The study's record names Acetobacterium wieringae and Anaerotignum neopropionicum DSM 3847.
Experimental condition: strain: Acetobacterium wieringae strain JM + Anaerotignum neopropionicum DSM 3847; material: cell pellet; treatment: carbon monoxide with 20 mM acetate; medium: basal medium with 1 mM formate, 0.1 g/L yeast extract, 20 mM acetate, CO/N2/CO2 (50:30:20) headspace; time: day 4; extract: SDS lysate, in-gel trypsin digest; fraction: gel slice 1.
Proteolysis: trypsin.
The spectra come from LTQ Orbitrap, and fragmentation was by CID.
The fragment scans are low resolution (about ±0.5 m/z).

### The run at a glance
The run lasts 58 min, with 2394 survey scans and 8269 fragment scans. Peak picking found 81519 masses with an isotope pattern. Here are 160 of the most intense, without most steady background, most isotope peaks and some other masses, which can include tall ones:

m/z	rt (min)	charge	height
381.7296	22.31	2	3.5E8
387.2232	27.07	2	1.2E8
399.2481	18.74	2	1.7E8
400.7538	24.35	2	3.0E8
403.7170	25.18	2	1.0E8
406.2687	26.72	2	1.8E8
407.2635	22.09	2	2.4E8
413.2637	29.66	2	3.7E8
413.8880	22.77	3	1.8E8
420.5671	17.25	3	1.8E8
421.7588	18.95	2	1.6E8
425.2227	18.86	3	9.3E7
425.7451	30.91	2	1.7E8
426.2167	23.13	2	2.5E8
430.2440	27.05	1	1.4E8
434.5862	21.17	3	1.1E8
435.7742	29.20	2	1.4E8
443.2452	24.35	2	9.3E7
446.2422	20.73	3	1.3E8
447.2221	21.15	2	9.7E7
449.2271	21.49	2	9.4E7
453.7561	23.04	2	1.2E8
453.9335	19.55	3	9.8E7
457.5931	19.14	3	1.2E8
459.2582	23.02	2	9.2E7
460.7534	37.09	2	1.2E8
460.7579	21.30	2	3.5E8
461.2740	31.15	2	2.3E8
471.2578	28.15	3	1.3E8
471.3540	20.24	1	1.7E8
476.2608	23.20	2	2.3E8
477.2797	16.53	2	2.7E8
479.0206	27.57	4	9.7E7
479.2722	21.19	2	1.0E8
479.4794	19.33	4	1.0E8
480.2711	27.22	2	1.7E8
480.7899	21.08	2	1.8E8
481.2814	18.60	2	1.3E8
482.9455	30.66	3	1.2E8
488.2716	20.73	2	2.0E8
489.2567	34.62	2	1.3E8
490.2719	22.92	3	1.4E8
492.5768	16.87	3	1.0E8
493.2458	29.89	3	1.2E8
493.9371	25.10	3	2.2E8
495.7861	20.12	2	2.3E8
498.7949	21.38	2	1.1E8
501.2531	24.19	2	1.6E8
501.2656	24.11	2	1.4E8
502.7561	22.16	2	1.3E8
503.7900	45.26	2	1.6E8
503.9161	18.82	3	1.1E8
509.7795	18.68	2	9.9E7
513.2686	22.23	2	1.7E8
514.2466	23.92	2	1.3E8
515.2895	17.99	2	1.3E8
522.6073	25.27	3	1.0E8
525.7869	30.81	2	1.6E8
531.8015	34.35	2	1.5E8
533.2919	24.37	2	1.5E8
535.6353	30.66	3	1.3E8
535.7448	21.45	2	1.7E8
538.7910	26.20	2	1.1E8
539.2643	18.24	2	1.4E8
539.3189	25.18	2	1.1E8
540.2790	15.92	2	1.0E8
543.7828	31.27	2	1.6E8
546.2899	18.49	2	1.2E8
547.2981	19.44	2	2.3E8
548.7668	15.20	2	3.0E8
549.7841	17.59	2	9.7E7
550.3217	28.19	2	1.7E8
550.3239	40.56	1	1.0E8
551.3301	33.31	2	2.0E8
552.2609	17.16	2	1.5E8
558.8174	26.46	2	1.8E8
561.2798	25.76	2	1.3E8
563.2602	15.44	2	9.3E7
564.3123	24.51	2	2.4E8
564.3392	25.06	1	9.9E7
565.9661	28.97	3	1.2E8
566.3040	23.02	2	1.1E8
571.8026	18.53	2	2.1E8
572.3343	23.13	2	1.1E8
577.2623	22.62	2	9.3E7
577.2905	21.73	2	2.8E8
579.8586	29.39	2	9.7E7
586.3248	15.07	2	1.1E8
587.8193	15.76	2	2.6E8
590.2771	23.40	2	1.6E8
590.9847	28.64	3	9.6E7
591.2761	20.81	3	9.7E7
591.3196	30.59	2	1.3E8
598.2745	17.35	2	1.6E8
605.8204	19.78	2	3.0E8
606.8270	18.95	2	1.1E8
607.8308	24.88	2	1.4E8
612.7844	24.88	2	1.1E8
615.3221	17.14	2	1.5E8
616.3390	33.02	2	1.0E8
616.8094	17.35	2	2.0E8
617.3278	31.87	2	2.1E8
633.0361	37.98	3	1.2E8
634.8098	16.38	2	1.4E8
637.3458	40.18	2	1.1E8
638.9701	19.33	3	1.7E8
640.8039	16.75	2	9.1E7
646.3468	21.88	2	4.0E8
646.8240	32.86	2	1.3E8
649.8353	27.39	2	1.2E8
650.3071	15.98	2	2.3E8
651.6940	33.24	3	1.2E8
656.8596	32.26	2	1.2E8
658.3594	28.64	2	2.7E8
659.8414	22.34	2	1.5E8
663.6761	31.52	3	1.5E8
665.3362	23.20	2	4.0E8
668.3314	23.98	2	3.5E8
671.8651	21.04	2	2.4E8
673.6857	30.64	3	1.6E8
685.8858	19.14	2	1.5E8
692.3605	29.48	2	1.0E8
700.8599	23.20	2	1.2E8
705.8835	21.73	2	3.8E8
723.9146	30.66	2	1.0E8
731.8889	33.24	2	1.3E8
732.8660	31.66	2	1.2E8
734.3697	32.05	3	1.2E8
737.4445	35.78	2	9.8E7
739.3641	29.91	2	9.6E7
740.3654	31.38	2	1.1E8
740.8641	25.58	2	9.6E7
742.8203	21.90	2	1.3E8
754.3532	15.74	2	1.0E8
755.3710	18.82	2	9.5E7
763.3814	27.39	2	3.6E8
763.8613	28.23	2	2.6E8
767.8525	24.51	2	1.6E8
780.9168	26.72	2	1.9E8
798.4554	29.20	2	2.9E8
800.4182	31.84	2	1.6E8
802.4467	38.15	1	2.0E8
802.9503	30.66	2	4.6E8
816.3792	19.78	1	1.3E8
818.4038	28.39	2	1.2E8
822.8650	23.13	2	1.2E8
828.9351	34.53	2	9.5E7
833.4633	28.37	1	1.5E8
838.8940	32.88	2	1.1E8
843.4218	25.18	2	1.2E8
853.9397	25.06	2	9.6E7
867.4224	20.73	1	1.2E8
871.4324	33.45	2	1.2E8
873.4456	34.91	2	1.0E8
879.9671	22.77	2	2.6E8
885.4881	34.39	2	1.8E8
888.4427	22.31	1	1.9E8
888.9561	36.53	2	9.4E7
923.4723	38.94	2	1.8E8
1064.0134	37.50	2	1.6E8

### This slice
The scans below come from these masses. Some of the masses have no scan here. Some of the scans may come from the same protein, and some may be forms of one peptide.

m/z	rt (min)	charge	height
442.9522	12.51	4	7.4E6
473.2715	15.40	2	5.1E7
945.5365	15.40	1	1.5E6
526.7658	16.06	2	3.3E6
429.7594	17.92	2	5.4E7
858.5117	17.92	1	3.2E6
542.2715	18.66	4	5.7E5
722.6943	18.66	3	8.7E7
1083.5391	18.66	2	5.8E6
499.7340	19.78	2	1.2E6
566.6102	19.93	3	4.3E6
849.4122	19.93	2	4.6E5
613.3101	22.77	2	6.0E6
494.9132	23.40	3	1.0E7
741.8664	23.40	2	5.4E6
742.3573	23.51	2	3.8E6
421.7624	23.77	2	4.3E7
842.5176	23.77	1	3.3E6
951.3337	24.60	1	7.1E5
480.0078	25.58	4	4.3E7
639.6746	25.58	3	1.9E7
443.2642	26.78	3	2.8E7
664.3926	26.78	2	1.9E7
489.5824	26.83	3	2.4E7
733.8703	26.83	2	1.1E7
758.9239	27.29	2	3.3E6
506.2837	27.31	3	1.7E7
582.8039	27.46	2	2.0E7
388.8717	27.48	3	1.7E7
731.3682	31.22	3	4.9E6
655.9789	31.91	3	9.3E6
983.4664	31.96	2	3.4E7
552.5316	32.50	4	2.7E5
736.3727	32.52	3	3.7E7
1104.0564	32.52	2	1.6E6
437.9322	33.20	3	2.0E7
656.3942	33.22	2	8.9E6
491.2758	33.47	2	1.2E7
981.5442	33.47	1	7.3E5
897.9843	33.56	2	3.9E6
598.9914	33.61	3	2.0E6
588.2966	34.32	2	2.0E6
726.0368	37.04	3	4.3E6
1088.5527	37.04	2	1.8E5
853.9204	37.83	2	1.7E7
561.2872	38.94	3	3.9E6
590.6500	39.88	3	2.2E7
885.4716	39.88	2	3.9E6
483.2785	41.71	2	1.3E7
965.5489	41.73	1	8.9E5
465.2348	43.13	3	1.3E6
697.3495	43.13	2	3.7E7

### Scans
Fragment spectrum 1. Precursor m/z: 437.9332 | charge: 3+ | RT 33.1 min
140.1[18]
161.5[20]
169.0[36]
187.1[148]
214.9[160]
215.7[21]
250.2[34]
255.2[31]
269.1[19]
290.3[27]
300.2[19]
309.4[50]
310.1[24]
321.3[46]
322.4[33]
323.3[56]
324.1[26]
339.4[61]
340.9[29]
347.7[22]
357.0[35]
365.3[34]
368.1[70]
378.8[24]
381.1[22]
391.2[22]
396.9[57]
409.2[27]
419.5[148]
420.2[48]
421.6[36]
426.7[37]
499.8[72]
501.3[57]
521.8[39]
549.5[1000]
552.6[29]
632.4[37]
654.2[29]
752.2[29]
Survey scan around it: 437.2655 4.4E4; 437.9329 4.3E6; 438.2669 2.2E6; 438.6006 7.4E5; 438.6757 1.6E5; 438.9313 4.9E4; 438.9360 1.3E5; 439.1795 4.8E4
Annotation:
ion	m/z
y(5)+	501.3
y(6)+ +M	632.4
y(7)++ +P	365.3
y(9)++ +RL	499.8
y(10)++ +V	549.5
b(2)+ +DV	214.9
a(2)+	187.1
Top candidate: DVVRLPMGVVVK 0.99
From: CO-methylating acetyl-CoA synthase (cdhC, A0A5D0WUM4)

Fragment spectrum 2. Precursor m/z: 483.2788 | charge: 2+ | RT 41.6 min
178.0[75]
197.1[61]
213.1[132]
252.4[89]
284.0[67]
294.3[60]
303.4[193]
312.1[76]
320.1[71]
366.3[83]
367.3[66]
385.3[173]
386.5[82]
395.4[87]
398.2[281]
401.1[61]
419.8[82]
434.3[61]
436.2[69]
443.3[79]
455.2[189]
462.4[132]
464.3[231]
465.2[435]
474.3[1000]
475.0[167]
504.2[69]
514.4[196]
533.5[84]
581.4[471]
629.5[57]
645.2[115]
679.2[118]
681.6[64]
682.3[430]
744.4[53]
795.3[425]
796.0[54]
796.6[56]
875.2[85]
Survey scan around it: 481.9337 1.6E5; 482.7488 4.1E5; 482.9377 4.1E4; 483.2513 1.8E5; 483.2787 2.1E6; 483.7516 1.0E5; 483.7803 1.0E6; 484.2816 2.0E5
Annotation:
ion	m/z
y(3)+ +VGK	303.4
y(4)+ +M	434.3
y(5)+ +F	581.4
y(6)+ +T	682.3
y(7)+ +L	795.3
y(7)++	398.2
y(8)++ +L	455.2
b(4)+	385.3
b(5)-H2O+	514.4
b(6)-H2O+	645.2
b(7)-H2O+	744.4
prec-H2O++	474.3
Top candidate: GLLTFMVGK 0.99
From: CO-methylating acetyl-CoA synthase (cdhC, A0A5D0WUM4)

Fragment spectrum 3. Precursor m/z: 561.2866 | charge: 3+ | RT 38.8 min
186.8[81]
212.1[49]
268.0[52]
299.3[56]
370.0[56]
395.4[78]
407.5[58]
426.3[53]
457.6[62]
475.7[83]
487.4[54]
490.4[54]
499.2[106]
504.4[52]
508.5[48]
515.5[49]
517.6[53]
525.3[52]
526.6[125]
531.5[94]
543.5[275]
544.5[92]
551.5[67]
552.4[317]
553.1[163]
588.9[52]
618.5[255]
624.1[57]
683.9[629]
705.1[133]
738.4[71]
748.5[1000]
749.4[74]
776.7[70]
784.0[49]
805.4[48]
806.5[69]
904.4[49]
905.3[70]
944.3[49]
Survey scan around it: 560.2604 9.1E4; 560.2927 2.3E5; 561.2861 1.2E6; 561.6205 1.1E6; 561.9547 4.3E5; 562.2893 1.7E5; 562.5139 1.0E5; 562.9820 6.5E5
Annotation:
ion	m/z
y(6)+	738.4
y(8)++ +IV	475.7
y(9)++ +T	526.6
y(11)++ +LA	618.5
y(12)++ +M	683.9
y(13)++ +E	748.5
y(13)+++	499.2
y(14)++ +A	784.0
b(9)+	944.3
y(10)-H2O++	553.1
Top candidate: DAEMLATIVKDYQGK 0.99
From: CO-methylating acetyl-CoA synthase (cdhC, A0A5D0WUM4)

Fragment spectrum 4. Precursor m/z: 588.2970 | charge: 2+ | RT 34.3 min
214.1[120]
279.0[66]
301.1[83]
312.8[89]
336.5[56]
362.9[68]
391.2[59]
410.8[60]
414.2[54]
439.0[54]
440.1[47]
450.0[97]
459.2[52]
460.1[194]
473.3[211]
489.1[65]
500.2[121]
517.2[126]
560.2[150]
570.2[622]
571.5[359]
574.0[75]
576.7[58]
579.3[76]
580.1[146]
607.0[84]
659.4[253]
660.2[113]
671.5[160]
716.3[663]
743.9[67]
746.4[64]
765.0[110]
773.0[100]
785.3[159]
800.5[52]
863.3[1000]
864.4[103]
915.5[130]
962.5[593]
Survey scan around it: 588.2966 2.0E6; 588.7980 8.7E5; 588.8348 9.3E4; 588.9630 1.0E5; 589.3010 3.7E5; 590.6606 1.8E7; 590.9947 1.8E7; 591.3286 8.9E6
Annotation:
ion	m/z
y(5)+	659.4
y(6)+ +G	716.3
y(7)+ +F	863.3
y(8)+ +V	962.5
b(2)+ +VN	214.1
b(4)+ +VF	460.1
b(5)+ +G	517.2
b(7)+ +PW	800.5
b(8)+ +D	915.5
b(5)-NH3+	500.2
prec-H2O++	579.3
prec-NH3++	580.1
y(5)+ M+1	660.2
y(7)+ M+1	864.4
Top candidate: VNVFGPWDNK 0.99
From: CO-methylating acetyl-CoA synthase (cdhC, A0A5D0WUM4)

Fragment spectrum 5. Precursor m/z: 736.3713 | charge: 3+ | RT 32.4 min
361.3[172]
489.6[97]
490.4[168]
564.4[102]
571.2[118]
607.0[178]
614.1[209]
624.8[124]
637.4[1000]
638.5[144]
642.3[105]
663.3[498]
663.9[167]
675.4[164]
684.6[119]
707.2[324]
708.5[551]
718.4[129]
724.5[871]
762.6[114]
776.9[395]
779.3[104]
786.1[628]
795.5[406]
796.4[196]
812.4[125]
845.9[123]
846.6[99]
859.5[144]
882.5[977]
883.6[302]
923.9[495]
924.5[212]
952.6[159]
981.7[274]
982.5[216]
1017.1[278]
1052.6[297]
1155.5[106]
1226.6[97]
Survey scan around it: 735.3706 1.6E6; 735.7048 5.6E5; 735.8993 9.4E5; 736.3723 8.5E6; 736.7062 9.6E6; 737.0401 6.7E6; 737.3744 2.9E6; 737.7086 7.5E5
Annotation:
ion	m/z
y(3)+ +GER	361.3
y(4)+ +E	490.4
y(5)+ +F	637.4
y(6)+ +A	708.5
y(7)+ +S	795.5
y(8)+ +S	882.5
y(9)+ +V	981.7
y(10)+ +A	1052.6
y(12)++ +PV	624.8
y(14)++ +DC[Carbamidomethyl]	762.6
b(6)+	684.6
b(11)++	614.1
b(12)++ +V	663.3
b(13)++ +S	707.2
b(15)++ +SA	786.1
b(16)++ +F	859.5
b(17)++ +E	923.9
b(18)++ +G	952.6
b(19)++ +E	1017.1
b(15)-H2O++	776.9
y(5)+ M+1	638.5
y(7)+ M+1	796.4
y(9)+ M+1	982.5
Top candidate: IKVTEIDC[Carbamidomethyl]PVAVSSAFEGER 0.99
From: CO-methylating acetyl-CoA synthase (cdhC, A0A5D0WUM4)

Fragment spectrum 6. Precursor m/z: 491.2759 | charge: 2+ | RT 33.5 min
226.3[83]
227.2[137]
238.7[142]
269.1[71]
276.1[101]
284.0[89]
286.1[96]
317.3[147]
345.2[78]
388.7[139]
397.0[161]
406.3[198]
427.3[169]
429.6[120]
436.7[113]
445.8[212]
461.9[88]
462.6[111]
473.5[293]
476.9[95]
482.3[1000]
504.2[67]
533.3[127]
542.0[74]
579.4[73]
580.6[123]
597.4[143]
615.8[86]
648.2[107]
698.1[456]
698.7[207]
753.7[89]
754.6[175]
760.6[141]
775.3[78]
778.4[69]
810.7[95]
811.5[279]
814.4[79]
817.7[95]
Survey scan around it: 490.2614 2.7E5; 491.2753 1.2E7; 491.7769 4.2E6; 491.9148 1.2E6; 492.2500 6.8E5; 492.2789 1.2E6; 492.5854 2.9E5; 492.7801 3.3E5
Relative to scan 2, the neutral mass is about 15.99 Da heavier. Shifted by that mass, divided by the ion's charge: that scan's y(5)+ to 597.4, y(6)+ to 698.1, y(7)+ to 811.5, y(7)++ to 406.3.
Annotation:
ion	m/z
y(5)+	597.4
y(6)+ +T	698.1
y(7)+ +L	811.5
y(7)++	406.3
b(7)+	778.4
y(5)-H2O+	579.4
b(7)-H2O+	760.6
b(8)-H2O+	817.7
prec-H2O++	482.3
Top candidate: GLLTFM[Oxidation]VGK 0.98
From: CO-methylating acetyl-CoA synthase (cdhC, A0A5D0WUM4)

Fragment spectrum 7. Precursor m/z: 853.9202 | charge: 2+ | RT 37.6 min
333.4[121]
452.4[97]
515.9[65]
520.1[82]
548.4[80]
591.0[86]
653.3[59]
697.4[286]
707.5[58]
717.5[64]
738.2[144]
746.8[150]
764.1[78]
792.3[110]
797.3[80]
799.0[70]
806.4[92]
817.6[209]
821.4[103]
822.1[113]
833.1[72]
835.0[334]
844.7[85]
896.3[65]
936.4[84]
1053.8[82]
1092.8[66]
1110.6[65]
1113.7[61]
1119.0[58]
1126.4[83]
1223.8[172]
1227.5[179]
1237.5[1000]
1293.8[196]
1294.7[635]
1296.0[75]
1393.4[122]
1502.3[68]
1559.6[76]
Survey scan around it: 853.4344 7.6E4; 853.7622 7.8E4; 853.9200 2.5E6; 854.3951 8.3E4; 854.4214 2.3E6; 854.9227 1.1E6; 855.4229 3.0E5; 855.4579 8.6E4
Annotation:
ion	m/z
y(7)+	797.3
y(11)+	1237.5
y(12)+ +G	1294.7
y(13)+ +V	1393.4
y(13)++	697.4
y(14)++ +V	746.8
b(12)+	1227.5
b(5)-H2O+	452.4
prec-H2O++	844.7
Top candidate: ITVVGPDIDDAMFEGK 0.90
From: CO-methylating acetyl-CoA synthase (cdhC, A0A5D0WUM4)

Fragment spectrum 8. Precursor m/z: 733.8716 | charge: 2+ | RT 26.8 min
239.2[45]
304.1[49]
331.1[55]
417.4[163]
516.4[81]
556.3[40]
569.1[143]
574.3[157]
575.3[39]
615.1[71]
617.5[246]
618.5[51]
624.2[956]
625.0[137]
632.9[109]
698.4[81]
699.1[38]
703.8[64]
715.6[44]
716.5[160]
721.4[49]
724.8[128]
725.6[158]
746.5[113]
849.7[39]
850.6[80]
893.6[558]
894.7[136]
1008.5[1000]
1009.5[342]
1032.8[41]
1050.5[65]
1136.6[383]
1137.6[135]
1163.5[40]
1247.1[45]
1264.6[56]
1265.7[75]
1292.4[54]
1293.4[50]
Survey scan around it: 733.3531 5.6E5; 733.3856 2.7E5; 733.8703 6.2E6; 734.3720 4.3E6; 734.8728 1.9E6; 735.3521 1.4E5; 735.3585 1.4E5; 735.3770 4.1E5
Annotation:
ion	m/z
y(2)+ +ER	304.1
y(3)+ +L	417.4
y(4)+ +V	516.4
y(5)+ +T	617.5
y(6)+ +E	746.5
y(7)+ +F	893.6
y(8)+ +D	1008.5
y(9)+ +K	1136.6
y(9)++	569.1
y(10)++ +Q	632.9
y(11)++ +M	698.4
b(3)+ +AMQ	331.1
b(5)+ +KD	574.3
b(6)+ +F	721.4
b(7)+ +E	850.6
b(9)+ +TV	1050.5
b(10)+ +L	1163.5
y(10)-H2O++	624.2
b(5)-H2O+	556.3
prec-H2O++	724.8
b(5)+ M+1	575.3
y(5)+ M+1	618.5
y(7)+ M+1	894.7
y(8)+ M+1	1009.5
y(9)+ M+1	1137.6
Top candidate: AMQKDFETVLER 0.99
From: CO-methylating acetyl-CoA synthase (cdhC, A0A5D0WUM4)

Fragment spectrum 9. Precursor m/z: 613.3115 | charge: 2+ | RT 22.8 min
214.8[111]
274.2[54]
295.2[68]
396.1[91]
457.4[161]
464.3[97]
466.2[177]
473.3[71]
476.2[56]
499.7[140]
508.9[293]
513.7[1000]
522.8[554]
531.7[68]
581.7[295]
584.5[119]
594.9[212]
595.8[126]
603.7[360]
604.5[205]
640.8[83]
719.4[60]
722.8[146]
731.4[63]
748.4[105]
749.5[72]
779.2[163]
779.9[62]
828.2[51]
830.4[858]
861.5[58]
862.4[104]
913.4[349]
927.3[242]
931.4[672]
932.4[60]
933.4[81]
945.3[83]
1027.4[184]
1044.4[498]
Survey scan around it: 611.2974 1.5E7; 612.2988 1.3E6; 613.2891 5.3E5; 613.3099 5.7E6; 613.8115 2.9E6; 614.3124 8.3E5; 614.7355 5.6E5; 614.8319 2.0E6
Annotation:
ion	m/z
y(2)+ +IY	295.2
y(3)+ +T	396.1
y(8)+	1027.4
b(6)+	731.4
b(7)+ +V	830.4
b(8)+ +T	931.4
b(8)++	466.2
b(9)+ +I	1044.4
b(9)++	522.8
b(8)-H2O+	913.4
b(8)+ M+1	932.4
Top candidate: VVDKC[Carbamidomethyl]EVTIY 0.99
From: CO-methylating acetyl-CoA synthase (cdhC, A0A5D0WUM4)

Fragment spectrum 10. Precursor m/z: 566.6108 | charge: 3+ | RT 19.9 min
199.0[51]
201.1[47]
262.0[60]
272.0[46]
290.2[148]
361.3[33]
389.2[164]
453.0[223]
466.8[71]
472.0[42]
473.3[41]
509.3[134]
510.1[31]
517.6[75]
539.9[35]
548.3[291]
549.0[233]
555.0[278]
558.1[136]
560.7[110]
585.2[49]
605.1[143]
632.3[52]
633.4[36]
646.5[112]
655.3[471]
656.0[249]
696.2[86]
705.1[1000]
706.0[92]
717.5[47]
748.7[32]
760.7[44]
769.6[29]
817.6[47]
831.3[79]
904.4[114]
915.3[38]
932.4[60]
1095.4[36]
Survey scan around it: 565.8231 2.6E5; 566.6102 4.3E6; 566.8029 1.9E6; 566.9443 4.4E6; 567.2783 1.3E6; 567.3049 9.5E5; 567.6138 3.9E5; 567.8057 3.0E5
Annotation:
ion	m/z
y(5)+	646.5
y(6)+ +A	717.5
y(7)+ +N	831.3
y(8)+ +T	932.4
y(8)++	466.8
y(9)++ +Y	548.3
y(10)++ +I	605.1
y(11)++ +T	655.3
y(12)++ +V	705.1
y(13)++ +E	769.6
b(2)+ +C[Carbamidomethyl]E	290.2
b(3)+ +V	389.2
y(12)-H2O++	696.2
a(2)+	262.0
a(3)+	361.3
prec-H2O+++	560.7
Top candidate: C[Carbamidomethyl]EVTIYTNAEDVKR 0.99
From: CO-methylating acetyl-CoA synthase (cdhC, A0A5D0WUM4)

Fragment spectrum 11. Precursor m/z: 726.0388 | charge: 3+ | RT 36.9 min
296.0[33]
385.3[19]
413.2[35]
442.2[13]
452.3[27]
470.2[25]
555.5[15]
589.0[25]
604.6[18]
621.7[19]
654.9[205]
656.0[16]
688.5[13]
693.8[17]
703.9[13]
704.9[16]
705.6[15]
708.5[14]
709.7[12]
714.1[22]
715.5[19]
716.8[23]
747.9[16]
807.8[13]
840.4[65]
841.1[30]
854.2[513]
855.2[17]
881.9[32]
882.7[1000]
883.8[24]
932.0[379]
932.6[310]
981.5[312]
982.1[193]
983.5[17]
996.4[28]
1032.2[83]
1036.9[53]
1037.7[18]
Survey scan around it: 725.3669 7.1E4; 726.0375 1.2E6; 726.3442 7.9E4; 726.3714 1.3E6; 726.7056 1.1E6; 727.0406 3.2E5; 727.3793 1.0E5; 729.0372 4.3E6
Annotation:
ion	m/z
y(15)++	854.2
y(16)++ +G	882.7
y(16)+++	589.0
y(17)++ +V	932.0
y(18)++ +V	981.5
y(18)+++	654.9
y(19)++ +T	1032.2
b(4)+	413.2
b(5)-H2O+	452.3
Top candidate: ITVVGPDIDDAMFEGKDVVR 0.90
From: CO-methylating acetyl-CoA synthase (cdhC, A0A5D0WUM4)

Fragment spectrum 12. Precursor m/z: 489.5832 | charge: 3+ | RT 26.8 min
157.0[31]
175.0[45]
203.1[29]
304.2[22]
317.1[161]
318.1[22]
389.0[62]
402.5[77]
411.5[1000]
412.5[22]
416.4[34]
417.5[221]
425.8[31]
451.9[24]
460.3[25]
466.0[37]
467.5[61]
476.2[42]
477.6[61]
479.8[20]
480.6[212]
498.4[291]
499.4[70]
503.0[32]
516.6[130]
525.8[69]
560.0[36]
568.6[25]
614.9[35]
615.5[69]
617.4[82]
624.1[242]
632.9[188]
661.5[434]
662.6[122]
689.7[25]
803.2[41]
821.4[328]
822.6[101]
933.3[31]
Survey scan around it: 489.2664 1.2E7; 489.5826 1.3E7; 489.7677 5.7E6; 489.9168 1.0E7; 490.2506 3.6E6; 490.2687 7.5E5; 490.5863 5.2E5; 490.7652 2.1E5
Same neutral mass as scan 8, in a different charge state and at about the same time. Recurring here: scan 8's y(2)+, y(3)+, y(5)+ and y(10)++.
Annotation:
ion	m/z
y(2)+ +ER	304.2
y(3)+ +L	417.5
y(5)+ +TV	617.4
y(10)++	632.9
b(2)+ +AM	203.1
b(7)++	425.8
b(8)++ +T	476.2
b(9)++ +V	525.8
y(4)-H2O+	498.4
y(10)-H2O++	624.1
Top candidate: AMQKDFETVLER 0.99
From: CO-methylating acetyl-CoA synthase (cdhC, A0A5D0WUM4)

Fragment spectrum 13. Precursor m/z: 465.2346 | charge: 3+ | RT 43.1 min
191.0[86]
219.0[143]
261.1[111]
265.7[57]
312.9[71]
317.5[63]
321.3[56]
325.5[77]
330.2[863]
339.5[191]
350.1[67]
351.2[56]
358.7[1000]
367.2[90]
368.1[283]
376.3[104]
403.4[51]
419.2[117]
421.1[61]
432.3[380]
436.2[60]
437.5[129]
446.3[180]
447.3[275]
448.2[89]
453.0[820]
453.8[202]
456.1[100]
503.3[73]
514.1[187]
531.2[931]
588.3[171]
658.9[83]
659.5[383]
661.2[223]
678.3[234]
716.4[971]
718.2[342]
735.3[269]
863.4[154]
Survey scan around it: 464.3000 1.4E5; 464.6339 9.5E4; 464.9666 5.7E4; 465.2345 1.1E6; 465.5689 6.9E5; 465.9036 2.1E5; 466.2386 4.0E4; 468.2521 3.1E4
Compared with scan 4, the neutral mass is about 218.10 Da heavier. The peaks in common include that scan's y(5)+, y(6)+ and y(7)+. Moved by the same mass: that scan's b(4)+ to 678.3 (b(6)+ here), b(5)+ to 735.3 (b(7)+ here).
Annotation:
ion	m/z
y(2)+ +NK	261.1
y(3)+ +D	376.3
y(5)+ +PW	659.5
y(5)++	330.2
y(6)+ +G	716.4
y(6)++	358.7
y(7)+ +F	863.4
y(10)++ +VNV	588.3
b(2)+ +AF	219.0
b(5)+ +VNV	531.2
b(6)+ +F	678.3
b(6)++	339.5
b(7)+ +G	735.3
b(7)++	368.1
a(2)+	191.0
a(5)+	503.3
y(7)++ or b(4)+	432.3
Top candidate: AFVNVFGPWDNK 0.99
From: CO-methylating acetyl-CoA synthase (cdhC, A0A5D0WUM4)

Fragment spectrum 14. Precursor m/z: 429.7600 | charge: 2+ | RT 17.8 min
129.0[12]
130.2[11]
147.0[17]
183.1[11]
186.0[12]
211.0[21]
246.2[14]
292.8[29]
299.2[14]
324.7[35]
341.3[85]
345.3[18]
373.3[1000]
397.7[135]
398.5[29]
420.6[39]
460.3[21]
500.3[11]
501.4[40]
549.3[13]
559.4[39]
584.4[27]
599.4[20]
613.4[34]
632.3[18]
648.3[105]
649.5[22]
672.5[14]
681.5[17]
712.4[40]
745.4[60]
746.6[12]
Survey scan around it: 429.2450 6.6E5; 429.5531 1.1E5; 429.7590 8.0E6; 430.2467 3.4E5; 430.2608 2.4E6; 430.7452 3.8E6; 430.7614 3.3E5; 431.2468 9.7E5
Annotation:
ion	m/z
y(5)+	501.4
y(6)+ +M[Oxidation]	648.3
y(6)++	324.7
y(7)+ +P	745.4
y(7)++	373.3
b(2)+ +LP	211.0
b(6)+	613.4
b(7)+ +V	712.4
y(7)+ M+1	746.6
Top candidate: LPM[Oxidation]GVVVK 0.99
From: CO-methylating acetyl-CoA synthase (cdhC, A0A5D0WUM4)

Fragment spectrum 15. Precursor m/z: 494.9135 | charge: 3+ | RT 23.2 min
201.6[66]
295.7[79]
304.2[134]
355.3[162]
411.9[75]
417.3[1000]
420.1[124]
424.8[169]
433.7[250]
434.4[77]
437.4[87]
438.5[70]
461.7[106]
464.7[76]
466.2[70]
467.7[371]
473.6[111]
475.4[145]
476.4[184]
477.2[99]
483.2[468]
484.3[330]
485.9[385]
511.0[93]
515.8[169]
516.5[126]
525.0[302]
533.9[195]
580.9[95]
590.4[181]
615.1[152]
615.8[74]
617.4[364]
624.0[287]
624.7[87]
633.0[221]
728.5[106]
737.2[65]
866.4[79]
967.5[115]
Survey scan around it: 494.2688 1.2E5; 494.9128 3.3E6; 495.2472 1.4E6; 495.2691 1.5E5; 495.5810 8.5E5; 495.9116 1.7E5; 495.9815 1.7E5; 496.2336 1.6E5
Against scan 8, this peptide measures about 15.99 Da heavier. The peaks in common include scan 8's y(2)+, y(3)+, y(4)+, y(5)+ and y(10)++. Shifted by that mass: that scan's b(6)+ to 737.2, b(7)+ to 866.4.
Annotation:
ion	m/z
y(2)+ +ER	304.2
y(3)+ +L	417.3
y(4)+ +V	516.5
y(5)+ +T	617.4
y(10)++	633.0
b(5)++	295.7
b(6)+ +F	737.2
b(7)+ +E	866.4
b(7)++	433.7
b(8)+ +T	967.5
b(9)++ +V	533.9
y(6)-H2O+	728.5
y(10)-H2O++	624.0
b(7)-H2O++	424.8
b(9)-H2O++	525.0
b(4)+ or b(8)-H2O++	475.4
b(5)+ or b(10)++	590.4
Top candidate: AM[Oxidation]QKDFETVLER 0.99
From: CO-methylating acetyl-CoA synthase (cdhC, A0A5D0WUM4)

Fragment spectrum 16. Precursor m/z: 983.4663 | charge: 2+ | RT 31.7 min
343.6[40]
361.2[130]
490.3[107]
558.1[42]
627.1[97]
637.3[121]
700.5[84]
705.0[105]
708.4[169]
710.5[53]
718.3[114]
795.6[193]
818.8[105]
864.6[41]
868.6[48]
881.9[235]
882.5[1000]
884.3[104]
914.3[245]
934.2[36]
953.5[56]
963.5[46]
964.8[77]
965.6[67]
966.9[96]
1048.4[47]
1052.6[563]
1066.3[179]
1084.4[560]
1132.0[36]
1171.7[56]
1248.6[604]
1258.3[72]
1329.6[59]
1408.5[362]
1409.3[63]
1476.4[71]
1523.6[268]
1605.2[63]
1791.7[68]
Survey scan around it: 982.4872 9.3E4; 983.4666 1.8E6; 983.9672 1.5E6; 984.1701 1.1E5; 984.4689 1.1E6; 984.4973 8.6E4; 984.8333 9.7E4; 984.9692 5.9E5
Compared with scan 5, this peptide measures about 241.17 Da lighter. The peaks in common include that scan's y(3)+, y(4)+, y(5)+, y(6)+, y(7)+, y(8)+ and y(10)+.
Annotation:
ion	m/z
y(3)+ +GER	361.2
y(4)+ +E	490.3
y(5)+ +F	637.3
y(6)+ +A	708.4
y(7)+ +S	795.6
y(8)+ +S	882.5
y(10)+ +AV	1052.6
y(12)+ +PV	1248.6
y(13)+ +C[Carbamidomethyl]	1408.5
y(13)++	705.0
y(14)+ +D	1523.6
y(15)++ +I	818.8
y(17)++ +TE	934.2
b(5)+	558.1
b(6)+ +C[Carbamidomethyl]	718.3
b(8)+ +PV	914.3
b(10)+ +AV	1084.4
b(11)+ +S	1171.7
b(12)+ +S	1258.3
b(13)+ +A	1329.6
b(17)+	1791.7
y(9)-H2O+	963.5
b(6)-H2O+	700.5
b(10)-H2O+	1066.3
Top candidate: VTEIDC[Carbamidomethyl]PVAVSSAFEGER 0.99
From: CO-methylating acetyl-CoA synthase (cdhC, A0A5D0WUM4)

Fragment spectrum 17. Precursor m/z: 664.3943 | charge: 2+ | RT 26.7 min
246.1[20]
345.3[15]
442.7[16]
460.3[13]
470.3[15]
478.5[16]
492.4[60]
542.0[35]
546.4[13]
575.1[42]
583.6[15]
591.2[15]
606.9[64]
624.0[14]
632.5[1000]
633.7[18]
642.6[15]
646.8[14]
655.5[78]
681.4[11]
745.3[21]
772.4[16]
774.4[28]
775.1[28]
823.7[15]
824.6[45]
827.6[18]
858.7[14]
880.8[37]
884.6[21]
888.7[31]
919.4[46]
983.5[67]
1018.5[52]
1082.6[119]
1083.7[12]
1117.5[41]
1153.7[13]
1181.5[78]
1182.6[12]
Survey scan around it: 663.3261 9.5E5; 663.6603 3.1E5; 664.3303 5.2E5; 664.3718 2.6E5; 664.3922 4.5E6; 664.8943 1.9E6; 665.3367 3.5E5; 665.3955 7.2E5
Against scan 14, the neutral mass is about 469.27 Da heavier. Recurring here: scan 14's y(7)+. Shifted by that mass: that scan's b(6)+ to 1082.6 (b(10)+ here), b(7)+ to 1181.5 (b(11)+ here).
Annotation:
ion	m/z
y(7)+	745.3
y(11)++	606.9
b(8)+	884.6
b(9)+ +V	983.5
b(9)++	492.4
b(10)+ +V	1082.6
b(11)+ +V	1181.5
prec-H2O++	655.5
b(10)+ M+1	1083.7
b(11)+ M+1	1182.6
Top candidate: DVVRLPM[Oxidation]GVVVK 0.99
From: CO-methylating acetyl-CoA synthase (cdhC, A0A5D0WUM4)

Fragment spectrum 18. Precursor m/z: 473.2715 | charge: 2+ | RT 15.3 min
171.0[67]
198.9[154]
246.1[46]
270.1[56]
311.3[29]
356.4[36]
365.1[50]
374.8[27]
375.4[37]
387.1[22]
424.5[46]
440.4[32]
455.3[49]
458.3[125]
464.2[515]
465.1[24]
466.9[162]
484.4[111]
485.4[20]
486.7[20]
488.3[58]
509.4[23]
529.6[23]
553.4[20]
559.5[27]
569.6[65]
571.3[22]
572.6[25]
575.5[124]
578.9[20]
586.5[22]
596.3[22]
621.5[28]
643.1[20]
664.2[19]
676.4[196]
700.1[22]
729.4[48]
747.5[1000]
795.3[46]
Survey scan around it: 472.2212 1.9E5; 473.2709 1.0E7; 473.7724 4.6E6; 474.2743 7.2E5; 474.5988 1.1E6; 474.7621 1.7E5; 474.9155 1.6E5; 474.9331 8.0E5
Annotation:
ion	m/z
y(2)+ +AR	246.1
y(3)+ +E	375.4
y(4)+ +L	488.3
y(5)+ +S	575.5
y(6)+ +T	676.4
y(7)+ +A	747.5
b(2)+ +VV	198.9
b(3)+ +A	270.1
b(5)+ +TS	458.3
b(6)+ +L	571.3
y(7)-H2O+	729.4
b(5)-H2O+	440.4
b(6)-H2O+	553.4
prec-H2O++	464.2
Top candidate: VVATSLEAR 0.99
From: CO-methylating acetyl-CoA synthase (cdhC, A0A5D0WUM4)

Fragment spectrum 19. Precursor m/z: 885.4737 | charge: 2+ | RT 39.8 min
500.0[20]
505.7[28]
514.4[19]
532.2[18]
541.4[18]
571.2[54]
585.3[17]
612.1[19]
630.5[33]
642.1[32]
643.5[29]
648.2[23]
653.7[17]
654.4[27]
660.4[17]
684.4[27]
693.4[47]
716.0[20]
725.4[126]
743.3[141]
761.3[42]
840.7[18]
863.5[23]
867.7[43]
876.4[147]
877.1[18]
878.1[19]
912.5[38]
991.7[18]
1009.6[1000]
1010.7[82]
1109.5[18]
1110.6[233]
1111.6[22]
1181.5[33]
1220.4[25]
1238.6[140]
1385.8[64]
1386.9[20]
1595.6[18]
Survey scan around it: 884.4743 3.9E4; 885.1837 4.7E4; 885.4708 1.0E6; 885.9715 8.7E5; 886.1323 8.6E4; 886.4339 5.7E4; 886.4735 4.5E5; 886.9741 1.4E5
Annotation:
ion	m/z
y(5)+	643.5
y(8)+ +PGD	912.5
y(9)+ +P	1009.6
y(10)+ +T	1110.6
y(11)+ +A	1181.5
y(12)+ +G	1238.6
y(13)+ +F	1385.8
y(13)++	693.4
b(7)+	660.4
b(8)+ +T	761.3
y(13)-H2O++	684.4
b(5)-H2O+	514.4
b(6)-H2O+	571.2
b(8)-H2O+	743.3
prec-H2O++	876.4
y(9)+ M+1	1010.7
y(10)+ M+1	1111.6
y(13)+ M+1	1386.9
Top candidate: ASLIFGATPPGDFLAHR 0.99
From: CO-methylating acetyl-CoA synthase (cdhC, A0A5D0WUM4)

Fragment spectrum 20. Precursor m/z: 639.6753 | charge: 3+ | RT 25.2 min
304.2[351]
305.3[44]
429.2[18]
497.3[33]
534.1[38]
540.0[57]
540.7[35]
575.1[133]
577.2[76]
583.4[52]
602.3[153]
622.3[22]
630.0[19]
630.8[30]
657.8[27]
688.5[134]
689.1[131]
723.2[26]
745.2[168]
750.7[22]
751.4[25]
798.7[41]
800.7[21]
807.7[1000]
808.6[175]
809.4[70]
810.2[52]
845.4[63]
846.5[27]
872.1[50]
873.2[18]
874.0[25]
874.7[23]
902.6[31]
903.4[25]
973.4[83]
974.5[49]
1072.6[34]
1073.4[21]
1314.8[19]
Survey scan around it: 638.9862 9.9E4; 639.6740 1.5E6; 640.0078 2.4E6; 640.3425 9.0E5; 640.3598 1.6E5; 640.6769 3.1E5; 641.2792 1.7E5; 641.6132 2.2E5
Annotation:
ion	m/z
y(2)+ +ER	304.2
y(11)++	688.5
y(12)++ +L	745.2
y(14)++ +EE	874.0
y(15)++ +G	902.6
y(15)+++	602.3
b(4)+	429.2
b(14)++	807.7
b(15)++ +E	872.1
b(7)-H2O+	751.4
y(9)++ or y(4)+	575.1
Top candidate: LGEELVKPIYAERDER 0.99
From: CO-methylating acetyl-CoA synthase (cdhC, A0A5D0WUM4)

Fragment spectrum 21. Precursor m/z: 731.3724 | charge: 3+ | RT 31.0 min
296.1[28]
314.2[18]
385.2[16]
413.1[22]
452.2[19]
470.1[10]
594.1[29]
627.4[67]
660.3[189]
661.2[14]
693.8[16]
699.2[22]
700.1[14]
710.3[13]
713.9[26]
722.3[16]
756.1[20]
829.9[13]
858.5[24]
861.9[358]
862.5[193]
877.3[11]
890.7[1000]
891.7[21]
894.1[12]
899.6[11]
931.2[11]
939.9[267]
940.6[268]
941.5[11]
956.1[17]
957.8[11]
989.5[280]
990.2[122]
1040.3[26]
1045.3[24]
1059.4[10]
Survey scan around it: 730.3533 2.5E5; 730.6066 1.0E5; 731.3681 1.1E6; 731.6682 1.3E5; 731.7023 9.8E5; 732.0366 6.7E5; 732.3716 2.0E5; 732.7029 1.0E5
Relative to scan 11, the neutral mass is about 16.00 Da heavier. Recurring here: scan 11's b(4)+. Moved by the same mass, divided by the ion's charge: scan 11's y(15)++ to 861.9, y(16)++ to 890.7, y(16)+++ to 594.1, y(17)++ to 939.9, y(18)++ to 989.5.
Annotation:
ion	m/z
y(12)++	699.2
y(15)++ +PDI	861.9
y(16)++ +G	890.7
y(16)+++	594.1
y(17)++ +V	939.9
y(18)++ +V	989.5
y(18)+++	660.3
y(19)++ +T	1040.3
b(4)+	413.1
b(3)-H2O+	296.1
Top candidate: ITVVGPDIDDAM[Oxidation]FEGKDVVR 0.90
From: CO-methylating acetyl-CoA synthase (cdhC, A0A5D0WUM4)

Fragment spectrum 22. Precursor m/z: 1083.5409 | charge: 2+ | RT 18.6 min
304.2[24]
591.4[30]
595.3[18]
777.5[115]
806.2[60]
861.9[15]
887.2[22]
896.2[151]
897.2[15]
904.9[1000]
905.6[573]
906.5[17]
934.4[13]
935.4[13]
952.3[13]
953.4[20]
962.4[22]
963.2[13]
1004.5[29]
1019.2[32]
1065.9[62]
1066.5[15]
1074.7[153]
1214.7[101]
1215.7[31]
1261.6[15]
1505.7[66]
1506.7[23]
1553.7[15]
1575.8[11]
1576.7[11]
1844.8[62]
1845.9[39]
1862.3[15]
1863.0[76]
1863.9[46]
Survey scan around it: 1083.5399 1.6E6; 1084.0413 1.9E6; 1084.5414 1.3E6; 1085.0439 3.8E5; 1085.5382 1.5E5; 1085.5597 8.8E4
Annotation:
ion	m/z
y(2)+ +ER	304.2
y(5)+ +ATD	591.4
y(7)+ +GE	777.5
y(8)+ +K	905.6
y(9)+ +V	1004.5
y(11)+ +PI	1214.7
y(15)++	806.2
y(17)++ +PT	904.9
y(18)++ +D	962.4
y(19)++ +L	1019.2
b(12)+	1261.6
b(18)+	1863.0
y(17)-H2O++	896.2
b(6)-H2O+	595.3
b(18)-H2O+	1844.8
prec-H2O++	1074.7
y(8)+ M+1	906.5
y(11)+ M+1	1215.7
b(18)+ M+1	1863.9
Top candidate: ELDPTGPNQPIVKGEATDER 0.99
From: CO-methylating acetyl-CoA synthase (cdhC, A0A5D0WUM4)

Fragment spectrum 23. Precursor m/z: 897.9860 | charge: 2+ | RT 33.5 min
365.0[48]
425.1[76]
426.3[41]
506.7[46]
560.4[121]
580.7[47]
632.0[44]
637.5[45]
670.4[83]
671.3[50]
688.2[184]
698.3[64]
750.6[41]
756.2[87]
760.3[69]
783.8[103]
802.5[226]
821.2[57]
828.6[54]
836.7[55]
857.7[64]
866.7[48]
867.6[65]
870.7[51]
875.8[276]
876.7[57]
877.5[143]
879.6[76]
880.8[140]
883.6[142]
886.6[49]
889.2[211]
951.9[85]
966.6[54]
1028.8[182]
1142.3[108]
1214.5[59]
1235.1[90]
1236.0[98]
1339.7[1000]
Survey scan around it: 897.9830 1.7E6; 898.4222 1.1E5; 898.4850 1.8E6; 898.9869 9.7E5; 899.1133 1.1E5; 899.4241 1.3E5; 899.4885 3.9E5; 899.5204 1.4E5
Annotation:
ion	m/z
y(5)+	560.4
y(6)+ +Q	688.2
y(7)+ +N	802.5
y(9)+ +LL	1028.8
y(12)+ +PTL	1339.7
b(8)+	880.8
b(11)+ +LNQ	1236.0
b(6)-NH3+	637.5
b(7)-NH3+	750.6
y(6)-H2O+ or y(12)++	670.4
prec-H2O++	889.2
Top candidate: INEVPTLLLNQPDNSK 0.90
From: CO-methylating acetyl-CoA synthase (cdhC, A0A5D0WUM4)

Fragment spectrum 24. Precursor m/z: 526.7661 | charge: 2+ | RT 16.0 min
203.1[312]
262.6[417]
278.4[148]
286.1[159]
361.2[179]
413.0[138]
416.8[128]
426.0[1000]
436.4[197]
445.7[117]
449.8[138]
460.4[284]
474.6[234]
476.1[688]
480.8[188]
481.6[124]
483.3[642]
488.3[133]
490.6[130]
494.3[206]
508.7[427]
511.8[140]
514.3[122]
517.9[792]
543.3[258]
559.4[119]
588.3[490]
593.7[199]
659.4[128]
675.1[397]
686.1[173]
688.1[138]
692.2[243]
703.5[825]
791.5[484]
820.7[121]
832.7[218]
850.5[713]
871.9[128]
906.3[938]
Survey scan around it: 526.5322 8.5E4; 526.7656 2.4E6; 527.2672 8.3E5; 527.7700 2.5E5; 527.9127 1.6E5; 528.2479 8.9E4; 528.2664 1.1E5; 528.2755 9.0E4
Annotation:
ion	m/z
y(3)+ +VDK	361.2
y(4)+ +V	460.4
y(5)+ +K	588.3
y(6)+ +D	703.5
y(7)+ +F	850.5
y(7)++	426.0
y(8)++ +D	483.3
b(2)+ +SD	203.1
b(6)+	692.2
b(7)+ +V	791.5
b(8)+ +D	906.3
prec-H2O++	517.9
Top candidate: SDFDKVVDK 0.99
From: CO-methylating acetyl-CoA synthase (cdhC, A0A5D0WUM4)

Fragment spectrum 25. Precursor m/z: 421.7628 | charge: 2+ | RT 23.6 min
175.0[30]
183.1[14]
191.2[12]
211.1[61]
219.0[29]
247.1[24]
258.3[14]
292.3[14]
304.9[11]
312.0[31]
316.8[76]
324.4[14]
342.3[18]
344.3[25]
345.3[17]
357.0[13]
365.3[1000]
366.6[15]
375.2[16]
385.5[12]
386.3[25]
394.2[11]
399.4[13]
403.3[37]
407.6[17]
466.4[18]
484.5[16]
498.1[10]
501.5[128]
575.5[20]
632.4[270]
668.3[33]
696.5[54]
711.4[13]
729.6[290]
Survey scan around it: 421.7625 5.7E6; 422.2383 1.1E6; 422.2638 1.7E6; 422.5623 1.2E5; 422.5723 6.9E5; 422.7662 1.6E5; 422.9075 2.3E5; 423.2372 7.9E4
Relative to scan 14, this peptide measures about 15.99 Da lighter. Shared peaks include that scan's b(2)+ and y(5)+. Shifted by that mass, divided by the ion's charge: scan 14's b(7)+ to 696.5, y(6)+ to 632.4, y(6)++ to 316.8, y(7)+ to 729.6, y(7)++ to 365.3.
Annotation:
ion	m/z
y(5)+	501.5
y(6)+ +M	632.4
y(6)++	316.8
y(7)+ +P	729.6
y(7)++	365.3
b(2)+ +LP	211.1
b(7)+	696.5
Top candidate: LPMGVVVK 0.99
From: CO-methylating acetyl-CoA synthase (cdhC, A0A5D0WUM4)

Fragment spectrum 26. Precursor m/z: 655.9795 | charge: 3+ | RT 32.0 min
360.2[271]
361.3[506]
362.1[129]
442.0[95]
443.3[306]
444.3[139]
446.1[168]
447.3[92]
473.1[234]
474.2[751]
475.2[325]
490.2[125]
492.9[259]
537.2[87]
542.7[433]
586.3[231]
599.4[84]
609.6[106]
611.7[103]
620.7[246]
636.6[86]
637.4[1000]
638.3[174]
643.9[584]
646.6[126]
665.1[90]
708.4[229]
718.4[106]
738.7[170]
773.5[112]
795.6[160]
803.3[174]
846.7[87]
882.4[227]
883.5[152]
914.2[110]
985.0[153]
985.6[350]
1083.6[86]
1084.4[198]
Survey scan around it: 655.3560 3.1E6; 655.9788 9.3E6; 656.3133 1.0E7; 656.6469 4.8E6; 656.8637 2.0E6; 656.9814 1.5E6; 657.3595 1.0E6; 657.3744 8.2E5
Same neutral mass as scan 16, at another charge and at about the same time. Recurring here: that scan's b(6)+, y(3)+, y(4)+, y(5)+, y(6)+ and y(8)+.
Annotation:
ion	m/z
y(3)+ +GER	361.3
y(4)+ +E	490.2
y(5)+ +F	637.4
y(6)+ +A	708.4
y(8)+ +SS	882.4
y(8)++	442.0
b(4)+	443.3
b(6)+ +DC[Carbamidomethyl]	718.4
b(9)+ +PVA	985.6
b(10)++ +V	542.7
b(11)++ +S	586.3
b(15)++	803.3
y(3)+ M+1	362.1
y(5)+ M+1	638.3
Top candidate: VTEIDC[Carbamidomethyl]PVAVSSAFEGER 0.99
From: CO-methylating acetyl-CoA synthase (cdhC, A0A5D0WUM4)

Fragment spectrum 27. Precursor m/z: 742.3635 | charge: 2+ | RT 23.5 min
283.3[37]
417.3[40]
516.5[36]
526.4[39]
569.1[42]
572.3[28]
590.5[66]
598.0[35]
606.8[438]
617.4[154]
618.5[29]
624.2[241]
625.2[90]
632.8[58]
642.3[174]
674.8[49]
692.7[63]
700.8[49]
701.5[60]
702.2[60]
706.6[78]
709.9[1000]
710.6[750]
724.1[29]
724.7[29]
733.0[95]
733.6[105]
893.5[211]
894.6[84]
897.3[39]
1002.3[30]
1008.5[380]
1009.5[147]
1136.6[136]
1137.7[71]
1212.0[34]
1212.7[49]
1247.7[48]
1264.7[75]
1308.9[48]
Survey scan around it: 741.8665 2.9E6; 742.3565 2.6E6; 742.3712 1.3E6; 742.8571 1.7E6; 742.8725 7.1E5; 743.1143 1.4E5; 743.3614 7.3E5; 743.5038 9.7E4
Annotation:
ion	m/z
y(3)+ +LER	417.3
y(4)+ +V	516.5
y(5)+ +T	617.4
y(7)+ +FE	893.5
y(8)+ +D	1008.5
y(9)+ +K	1136.6
y(10)+ +Q	1264.7
y(10)++	632.8
y(11)++ +M[Oxidation]	706.6
y(10)-NH3+	1247.7
b(5)-H2O+	572.3
prec-H2O++	733.0
prec-NH3++	733.6
y(5)+ M+1	618.5
y(7)+ M+1	894.6
y(8)+ M+1	1009.5
y(9)+ M+1	1137.7
Top candidate: AM[Oxidation]QKDFETVLER with an M+1 precursor 0.90
From: CO-methylating acetyl-CoA synthase (cdhC, A0A5D0WUM4)

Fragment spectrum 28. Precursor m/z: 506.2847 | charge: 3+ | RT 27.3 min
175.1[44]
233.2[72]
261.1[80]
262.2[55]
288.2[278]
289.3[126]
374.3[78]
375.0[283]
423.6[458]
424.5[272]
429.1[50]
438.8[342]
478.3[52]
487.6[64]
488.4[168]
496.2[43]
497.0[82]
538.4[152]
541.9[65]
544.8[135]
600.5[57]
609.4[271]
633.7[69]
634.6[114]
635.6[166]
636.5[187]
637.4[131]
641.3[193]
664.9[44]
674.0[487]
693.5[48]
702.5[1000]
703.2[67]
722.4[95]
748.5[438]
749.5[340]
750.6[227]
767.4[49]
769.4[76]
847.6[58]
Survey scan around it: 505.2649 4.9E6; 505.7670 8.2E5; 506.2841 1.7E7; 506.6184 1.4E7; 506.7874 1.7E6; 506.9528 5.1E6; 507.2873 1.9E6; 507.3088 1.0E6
Against scan 20, the neutral mass is about 400.17 Da lighter. The peaks in common include that scan's b(4)+. Moved by the same mass, divided by the ion's charge: scan 20's y(11)++ to 488.4 (y(8)++ here), y(12)++ to 544.8 (y(9)++ here), y(14)++ to 674.0 (y(11)++ here), y(15)++ to 702.5 (y(12)++ here).
Annotation:
ion	m/z
y(1)+ +R	175.1
y(4)+ +YAE	538.4
y(6)+ +PI	748.5
y(7)++ +K	438.8
y(8)++ +V	488.4
y(9)++ +L	544.8
y(10)++ +E	609.4
y(11)++ +E	674.0
y(12)++ +G	702.5
b(4)+	429.1
b(6)+ +LV	641.3
b(7)+ +K	769.4
y(10)-H2O++	600.5
y(11)-H2O++	664.9
y(12)-H2O++	693.5
y(3)+ or y(6)++	375.0
Top candidate: LGEELVKPIYAER 0.99
From: CO-methylating acetyl-CoA synthase (cdhC, A0A5D0WUM4)

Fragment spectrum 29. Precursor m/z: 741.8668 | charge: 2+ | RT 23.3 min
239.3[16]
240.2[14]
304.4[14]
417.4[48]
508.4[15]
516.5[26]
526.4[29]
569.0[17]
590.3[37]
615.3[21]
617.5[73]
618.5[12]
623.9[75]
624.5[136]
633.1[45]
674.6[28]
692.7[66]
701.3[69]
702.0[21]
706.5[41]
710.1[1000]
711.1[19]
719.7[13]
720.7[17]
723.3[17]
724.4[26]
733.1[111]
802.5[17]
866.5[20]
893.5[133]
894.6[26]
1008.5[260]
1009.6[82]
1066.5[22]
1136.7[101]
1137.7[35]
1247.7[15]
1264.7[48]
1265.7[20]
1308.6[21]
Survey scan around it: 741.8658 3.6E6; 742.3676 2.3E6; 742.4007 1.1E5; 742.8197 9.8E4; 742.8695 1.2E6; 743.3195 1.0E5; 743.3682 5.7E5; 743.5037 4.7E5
Same neutral mass as scan 15, in a different charge state and at about the same time. Shared peaks include scan 15's b(7)+, y(3)+, y(4)+, y(5)+ and y(10)++.
Annotation:
ion	m/z
y(3)+ +LER	417.4
y(4)+ +V	516.5
y(5)+ +T	617.5
y(7)+ +FE	893.5
y(8)+ +D	1008.5
y(9)+ +K	1136.7
y(10)+ +Q	1264.7
y(10)++	633.1
y(11)++ +M[Oxidation]	706.5
b(5)+	590.3
b(7)+ +FE	866.5
b(9)+ +TV	1066.5
b(11)+ +LE	1308.6
y(10)-H2O++	623.9
prec-H2O++	733.1
y(5)+ M+1	618.5
y(7)+ M+1	894.6
y(8)+ M+1	1009.6
y(9)+ M+1	1137.7
y(10)+ M+1	1265.7
Top candidate: AM[Oxidation]QKDFETVLER 0.99
From: CO-methylating acetyl-CoA synthase (cdhC, A0A5D0WUM4)

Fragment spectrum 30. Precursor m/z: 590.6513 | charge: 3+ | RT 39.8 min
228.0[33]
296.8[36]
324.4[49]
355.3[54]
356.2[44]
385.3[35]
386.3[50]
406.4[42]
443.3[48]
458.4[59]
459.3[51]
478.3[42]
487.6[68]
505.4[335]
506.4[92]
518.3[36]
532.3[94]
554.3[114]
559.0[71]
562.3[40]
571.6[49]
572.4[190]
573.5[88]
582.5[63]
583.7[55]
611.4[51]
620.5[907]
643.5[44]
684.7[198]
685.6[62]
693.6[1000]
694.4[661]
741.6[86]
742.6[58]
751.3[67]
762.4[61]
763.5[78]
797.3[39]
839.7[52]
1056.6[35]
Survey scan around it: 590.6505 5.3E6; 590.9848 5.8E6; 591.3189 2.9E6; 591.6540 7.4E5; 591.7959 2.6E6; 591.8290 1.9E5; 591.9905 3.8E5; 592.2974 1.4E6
Annotation:
ion	m/z
y(5)+	643.5
y(9)++	505.4
y(13)++	693.6
b(4)+	385.3
b(5)+ +F	532.3
b(14)++	694.4
b(6)-NH3+	572.4
y(13)-H2O++ or y(13)-NH3++	684.7
b(6)-NH3+ M+1	573.5
Top candidate: ASLIFGATPPGDFLAHR 0.90
From: CO-methylating acetyl-CoA synthase (cdhC, A0A5D0WUM4)

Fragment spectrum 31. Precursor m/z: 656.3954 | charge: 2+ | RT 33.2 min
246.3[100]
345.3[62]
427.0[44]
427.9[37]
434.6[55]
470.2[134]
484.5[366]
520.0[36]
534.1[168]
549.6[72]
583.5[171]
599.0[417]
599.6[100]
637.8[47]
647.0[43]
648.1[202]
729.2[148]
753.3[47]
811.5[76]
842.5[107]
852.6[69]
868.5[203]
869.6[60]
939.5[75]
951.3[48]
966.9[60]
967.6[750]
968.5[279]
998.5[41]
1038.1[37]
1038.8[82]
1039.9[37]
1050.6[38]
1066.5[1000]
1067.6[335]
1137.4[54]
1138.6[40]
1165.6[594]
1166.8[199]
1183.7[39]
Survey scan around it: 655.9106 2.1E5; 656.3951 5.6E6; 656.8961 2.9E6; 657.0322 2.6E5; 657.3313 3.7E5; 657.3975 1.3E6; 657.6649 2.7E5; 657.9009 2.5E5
Compared with scan 17, the neutral mass is about 16.00 Da lighter. Moved by the same mass, divided by the ion's charge: scan 17's b(8)+ to 868.5, b(9)+ to 967.6, b(9)++ to 484.5, b(10)+ to 1066.5, b(11)+ to 1165.6.
Annotation:
ion	m/z
y(2)+ +VK	246.3
y(3)+ +V	345.3
y(7)+	729.2
y(8)+ +L	842.5
y(9)+ +R	998.5
y(10)++ +V	549.6
y(11)++ +V	599.0
b(4)+	470.2
b(5)+ +L	583.5
b(7)+ +PM	811.5
b(8)+ +G	868.5
b(9)+ +V	967.6
b(9)++	484.5
b(10)+ +V	1066.5
b(10)++	534.1
b(11)+ +V	1165.6
a(9)+	939.5
b(8)+ M+1	869.6
b(9)+ M+1	968.5
b(10)+ M+1	1067.6
b(11)+ M+1	1166.8
Top candidate: DVVRLPMGVVVK 0.99
From: CO-methylating acetyl-CoA synthase (cdhC, A0A5D0WUM4)

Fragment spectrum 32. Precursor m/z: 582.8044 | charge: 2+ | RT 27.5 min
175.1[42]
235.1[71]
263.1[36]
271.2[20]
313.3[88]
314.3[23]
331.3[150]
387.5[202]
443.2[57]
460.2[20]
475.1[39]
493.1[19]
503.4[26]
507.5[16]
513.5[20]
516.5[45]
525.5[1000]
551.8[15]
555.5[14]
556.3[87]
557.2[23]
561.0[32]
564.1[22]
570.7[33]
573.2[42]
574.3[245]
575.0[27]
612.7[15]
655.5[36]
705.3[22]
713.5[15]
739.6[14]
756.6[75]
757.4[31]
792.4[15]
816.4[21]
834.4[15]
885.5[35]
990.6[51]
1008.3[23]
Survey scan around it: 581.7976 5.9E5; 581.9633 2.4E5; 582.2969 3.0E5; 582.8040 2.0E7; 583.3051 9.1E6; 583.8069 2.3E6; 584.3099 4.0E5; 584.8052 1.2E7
Annotation:
ion	m/z
y(1)+ +R	175.1
y(2)+ +R	331.3
y(3)+ +E	460.2
y(6)++ +TVL	387.5
y(8)++ +FE	525.5
b(2)+ +DF	263.1
b(4)+ +ET	493.1
b(6)+ +VL	705.3
b(7)+ +E	834.4
b(8)+ +R	990.6
y(2)-H2O+	313.3
y(4)-NH3+	556.3
y(6)-NH3+	756.6
y(7)-NH3+	885.5
b(4)-H2O+	475.1
b(7)-H2O+	816.4
a(2)+	235.1
y(4)-NH3+ M+1	557.2
y(6)-NH3+ M+1	757.4
Top candidate: DFETVLERR 0.99
From: CO-methylating acetyl-CoA synthase (cdhC, A0A5D0WUM4)

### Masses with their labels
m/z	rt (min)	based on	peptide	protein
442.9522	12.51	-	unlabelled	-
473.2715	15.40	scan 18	VVATSLEAR	cdhC
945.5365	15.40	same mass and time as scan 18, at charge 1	VVATSLEAR	cdhC
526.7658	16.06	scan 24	SDFDKVVDK	cdhC
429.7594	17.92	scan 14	LPM[Oxidation]GVVVK	cdhC
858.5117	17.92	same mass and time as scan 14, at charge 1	LPM[Oxidation]GVVVK	cdhC
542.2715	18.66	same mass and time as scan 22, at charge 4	ELDPTGPNQPIVKGEATDER	cdhC
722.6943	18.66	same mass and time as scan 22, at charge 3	ELDPTGPNQPIVKGEATDER	cdhC
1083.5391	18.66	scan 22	ELDPTGPNQPIVKGEATDER	cdhC
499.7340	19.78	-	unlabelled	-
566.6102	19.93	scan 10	C[Carbamidomethyl]EVTIYTNAEDVKR	cdhC
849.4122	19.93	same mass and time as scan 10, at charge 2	C[Carbamidomethyl]EVTIYTNAEDVKR	cdhC
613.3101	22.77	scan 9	VVDKC[Carbamidomethyl]EVTIY	cdhC
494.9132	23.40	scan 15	AM[Oxidation]QKDFETVLER	cdhC
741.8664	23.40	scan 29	AM[Oxidation]QKDFETVLER	cdhC
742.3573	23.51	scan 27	AM[Oxidation]QKDFETVLER with an M+1 precursor	cdhC
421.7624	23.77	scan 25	LPMGVVVK	cdhC
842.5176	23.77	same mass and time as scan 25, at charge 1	LPMGVVVK	cdhC
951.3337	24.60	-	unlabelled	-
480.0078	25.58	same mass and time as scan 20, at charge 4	LGEELVKPIYAERDER	cdhC
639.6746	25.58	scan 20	LGEELVKPIYAERDER	cdhC
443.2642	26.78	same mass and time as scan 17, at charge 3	DVVRLPM[Oxidation]GVVVK	cdhC
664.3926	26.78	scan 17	DVVRLPM[Oxidation]GVVVK	cdhC
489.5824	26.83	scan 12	AMQKDFETVLER	cdhC
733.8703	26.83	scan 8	AMQKDFETVLER	cdhC
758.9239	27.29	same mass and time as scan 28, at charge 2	LGEELVKPIYAER	cdhC
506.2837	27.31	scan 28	LGEELVKPIYAER	cdhC
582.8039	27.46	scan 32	DFETVLERR	cdhC
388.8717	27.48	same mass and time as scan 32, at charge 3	DFETVLERR	cdhC
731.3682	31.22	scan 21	ITVVGPDIDDAM[Oxidation]FEGKDVVR	cdhC
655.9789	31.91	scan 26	VTEIDC[Carbamidomethyl]PVAVSSAFEGER	cdhC
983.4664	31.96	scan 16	VTEIDC[Carbamidomethyl]PVAVSSAFEGER	cdhC
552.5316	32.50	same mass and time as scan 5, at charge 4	IKVTEIDC[Carbamidomethyl]PVAVSSAFEGER	cdhC
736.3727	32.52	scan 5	IKVTEIDC[Carbamidomethyl]PVAVSSAFEGER	cdhC
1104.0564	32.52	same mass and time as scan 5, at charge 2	IKVTEIDC[Carbamidomethyl]PVAVSSAFEGER	cdhC
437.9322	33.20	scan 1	DVVRLPMGVVVK	cdhC
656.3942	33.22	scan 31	DVVRLPMGVVVK	cdhC
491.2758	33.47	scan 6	GLLTFM[Oxidation]VGK	cdhC
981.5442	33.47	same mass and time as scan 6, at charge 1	GLLTFM[Oxidation]VGK	cdhC
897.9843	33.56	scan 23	INEVPTLLLNQPDNSK	cdhC
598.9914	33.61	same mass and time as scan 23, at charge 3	INEVPTLLLNQPDNSK	cdhC
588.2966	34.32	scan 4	VNVFGPWDNK	cdhC
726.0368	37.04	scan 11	ITVVGPDIDDAMFEGKDVVR	cdhC
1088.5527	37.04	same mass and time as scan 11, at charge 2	ITVVGPDIDDAMFEGKDVVR	cdhC
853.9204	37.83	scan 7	ITVVGPDIDDAMFEGK	cdhC
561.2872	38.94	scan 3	DAEMLATIVKDYQGK	cdhC
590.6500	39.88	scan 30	ASLIFGATPPGDFLAHR	cdhC
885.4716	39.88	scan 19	ASLIFGATPPGDFLAHR	cdhC
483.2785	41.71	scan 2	GLLTFMVGK	cdhC
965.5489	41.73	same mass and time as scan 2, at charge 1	GLLTFMVGK	cdhC
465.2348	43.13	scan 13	AFVNVFGPWDNK	cdhC
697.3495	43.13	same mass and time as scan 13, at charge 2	AFVNVFGPWDNK	cdhC

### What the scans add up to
- Scans 1, 2, 3, 4, 5, 6, 7, 8, 9, 10, 11, 12, 13, 14, 15, 16, 17, 18, 19, 20, 21, 22, 23, 24, 25, 26, 27, 28, 29, 30, 31 and 32: 21 peptides of CO-methylating acetyl-CoA synthase (cdhC, A0A5D0WUM4). These scans cover residues 157-180, 218-234, 243-254, 275-299, 303-322, 356-383, 388-400, 448-486 and 536-555 of its 724 residues.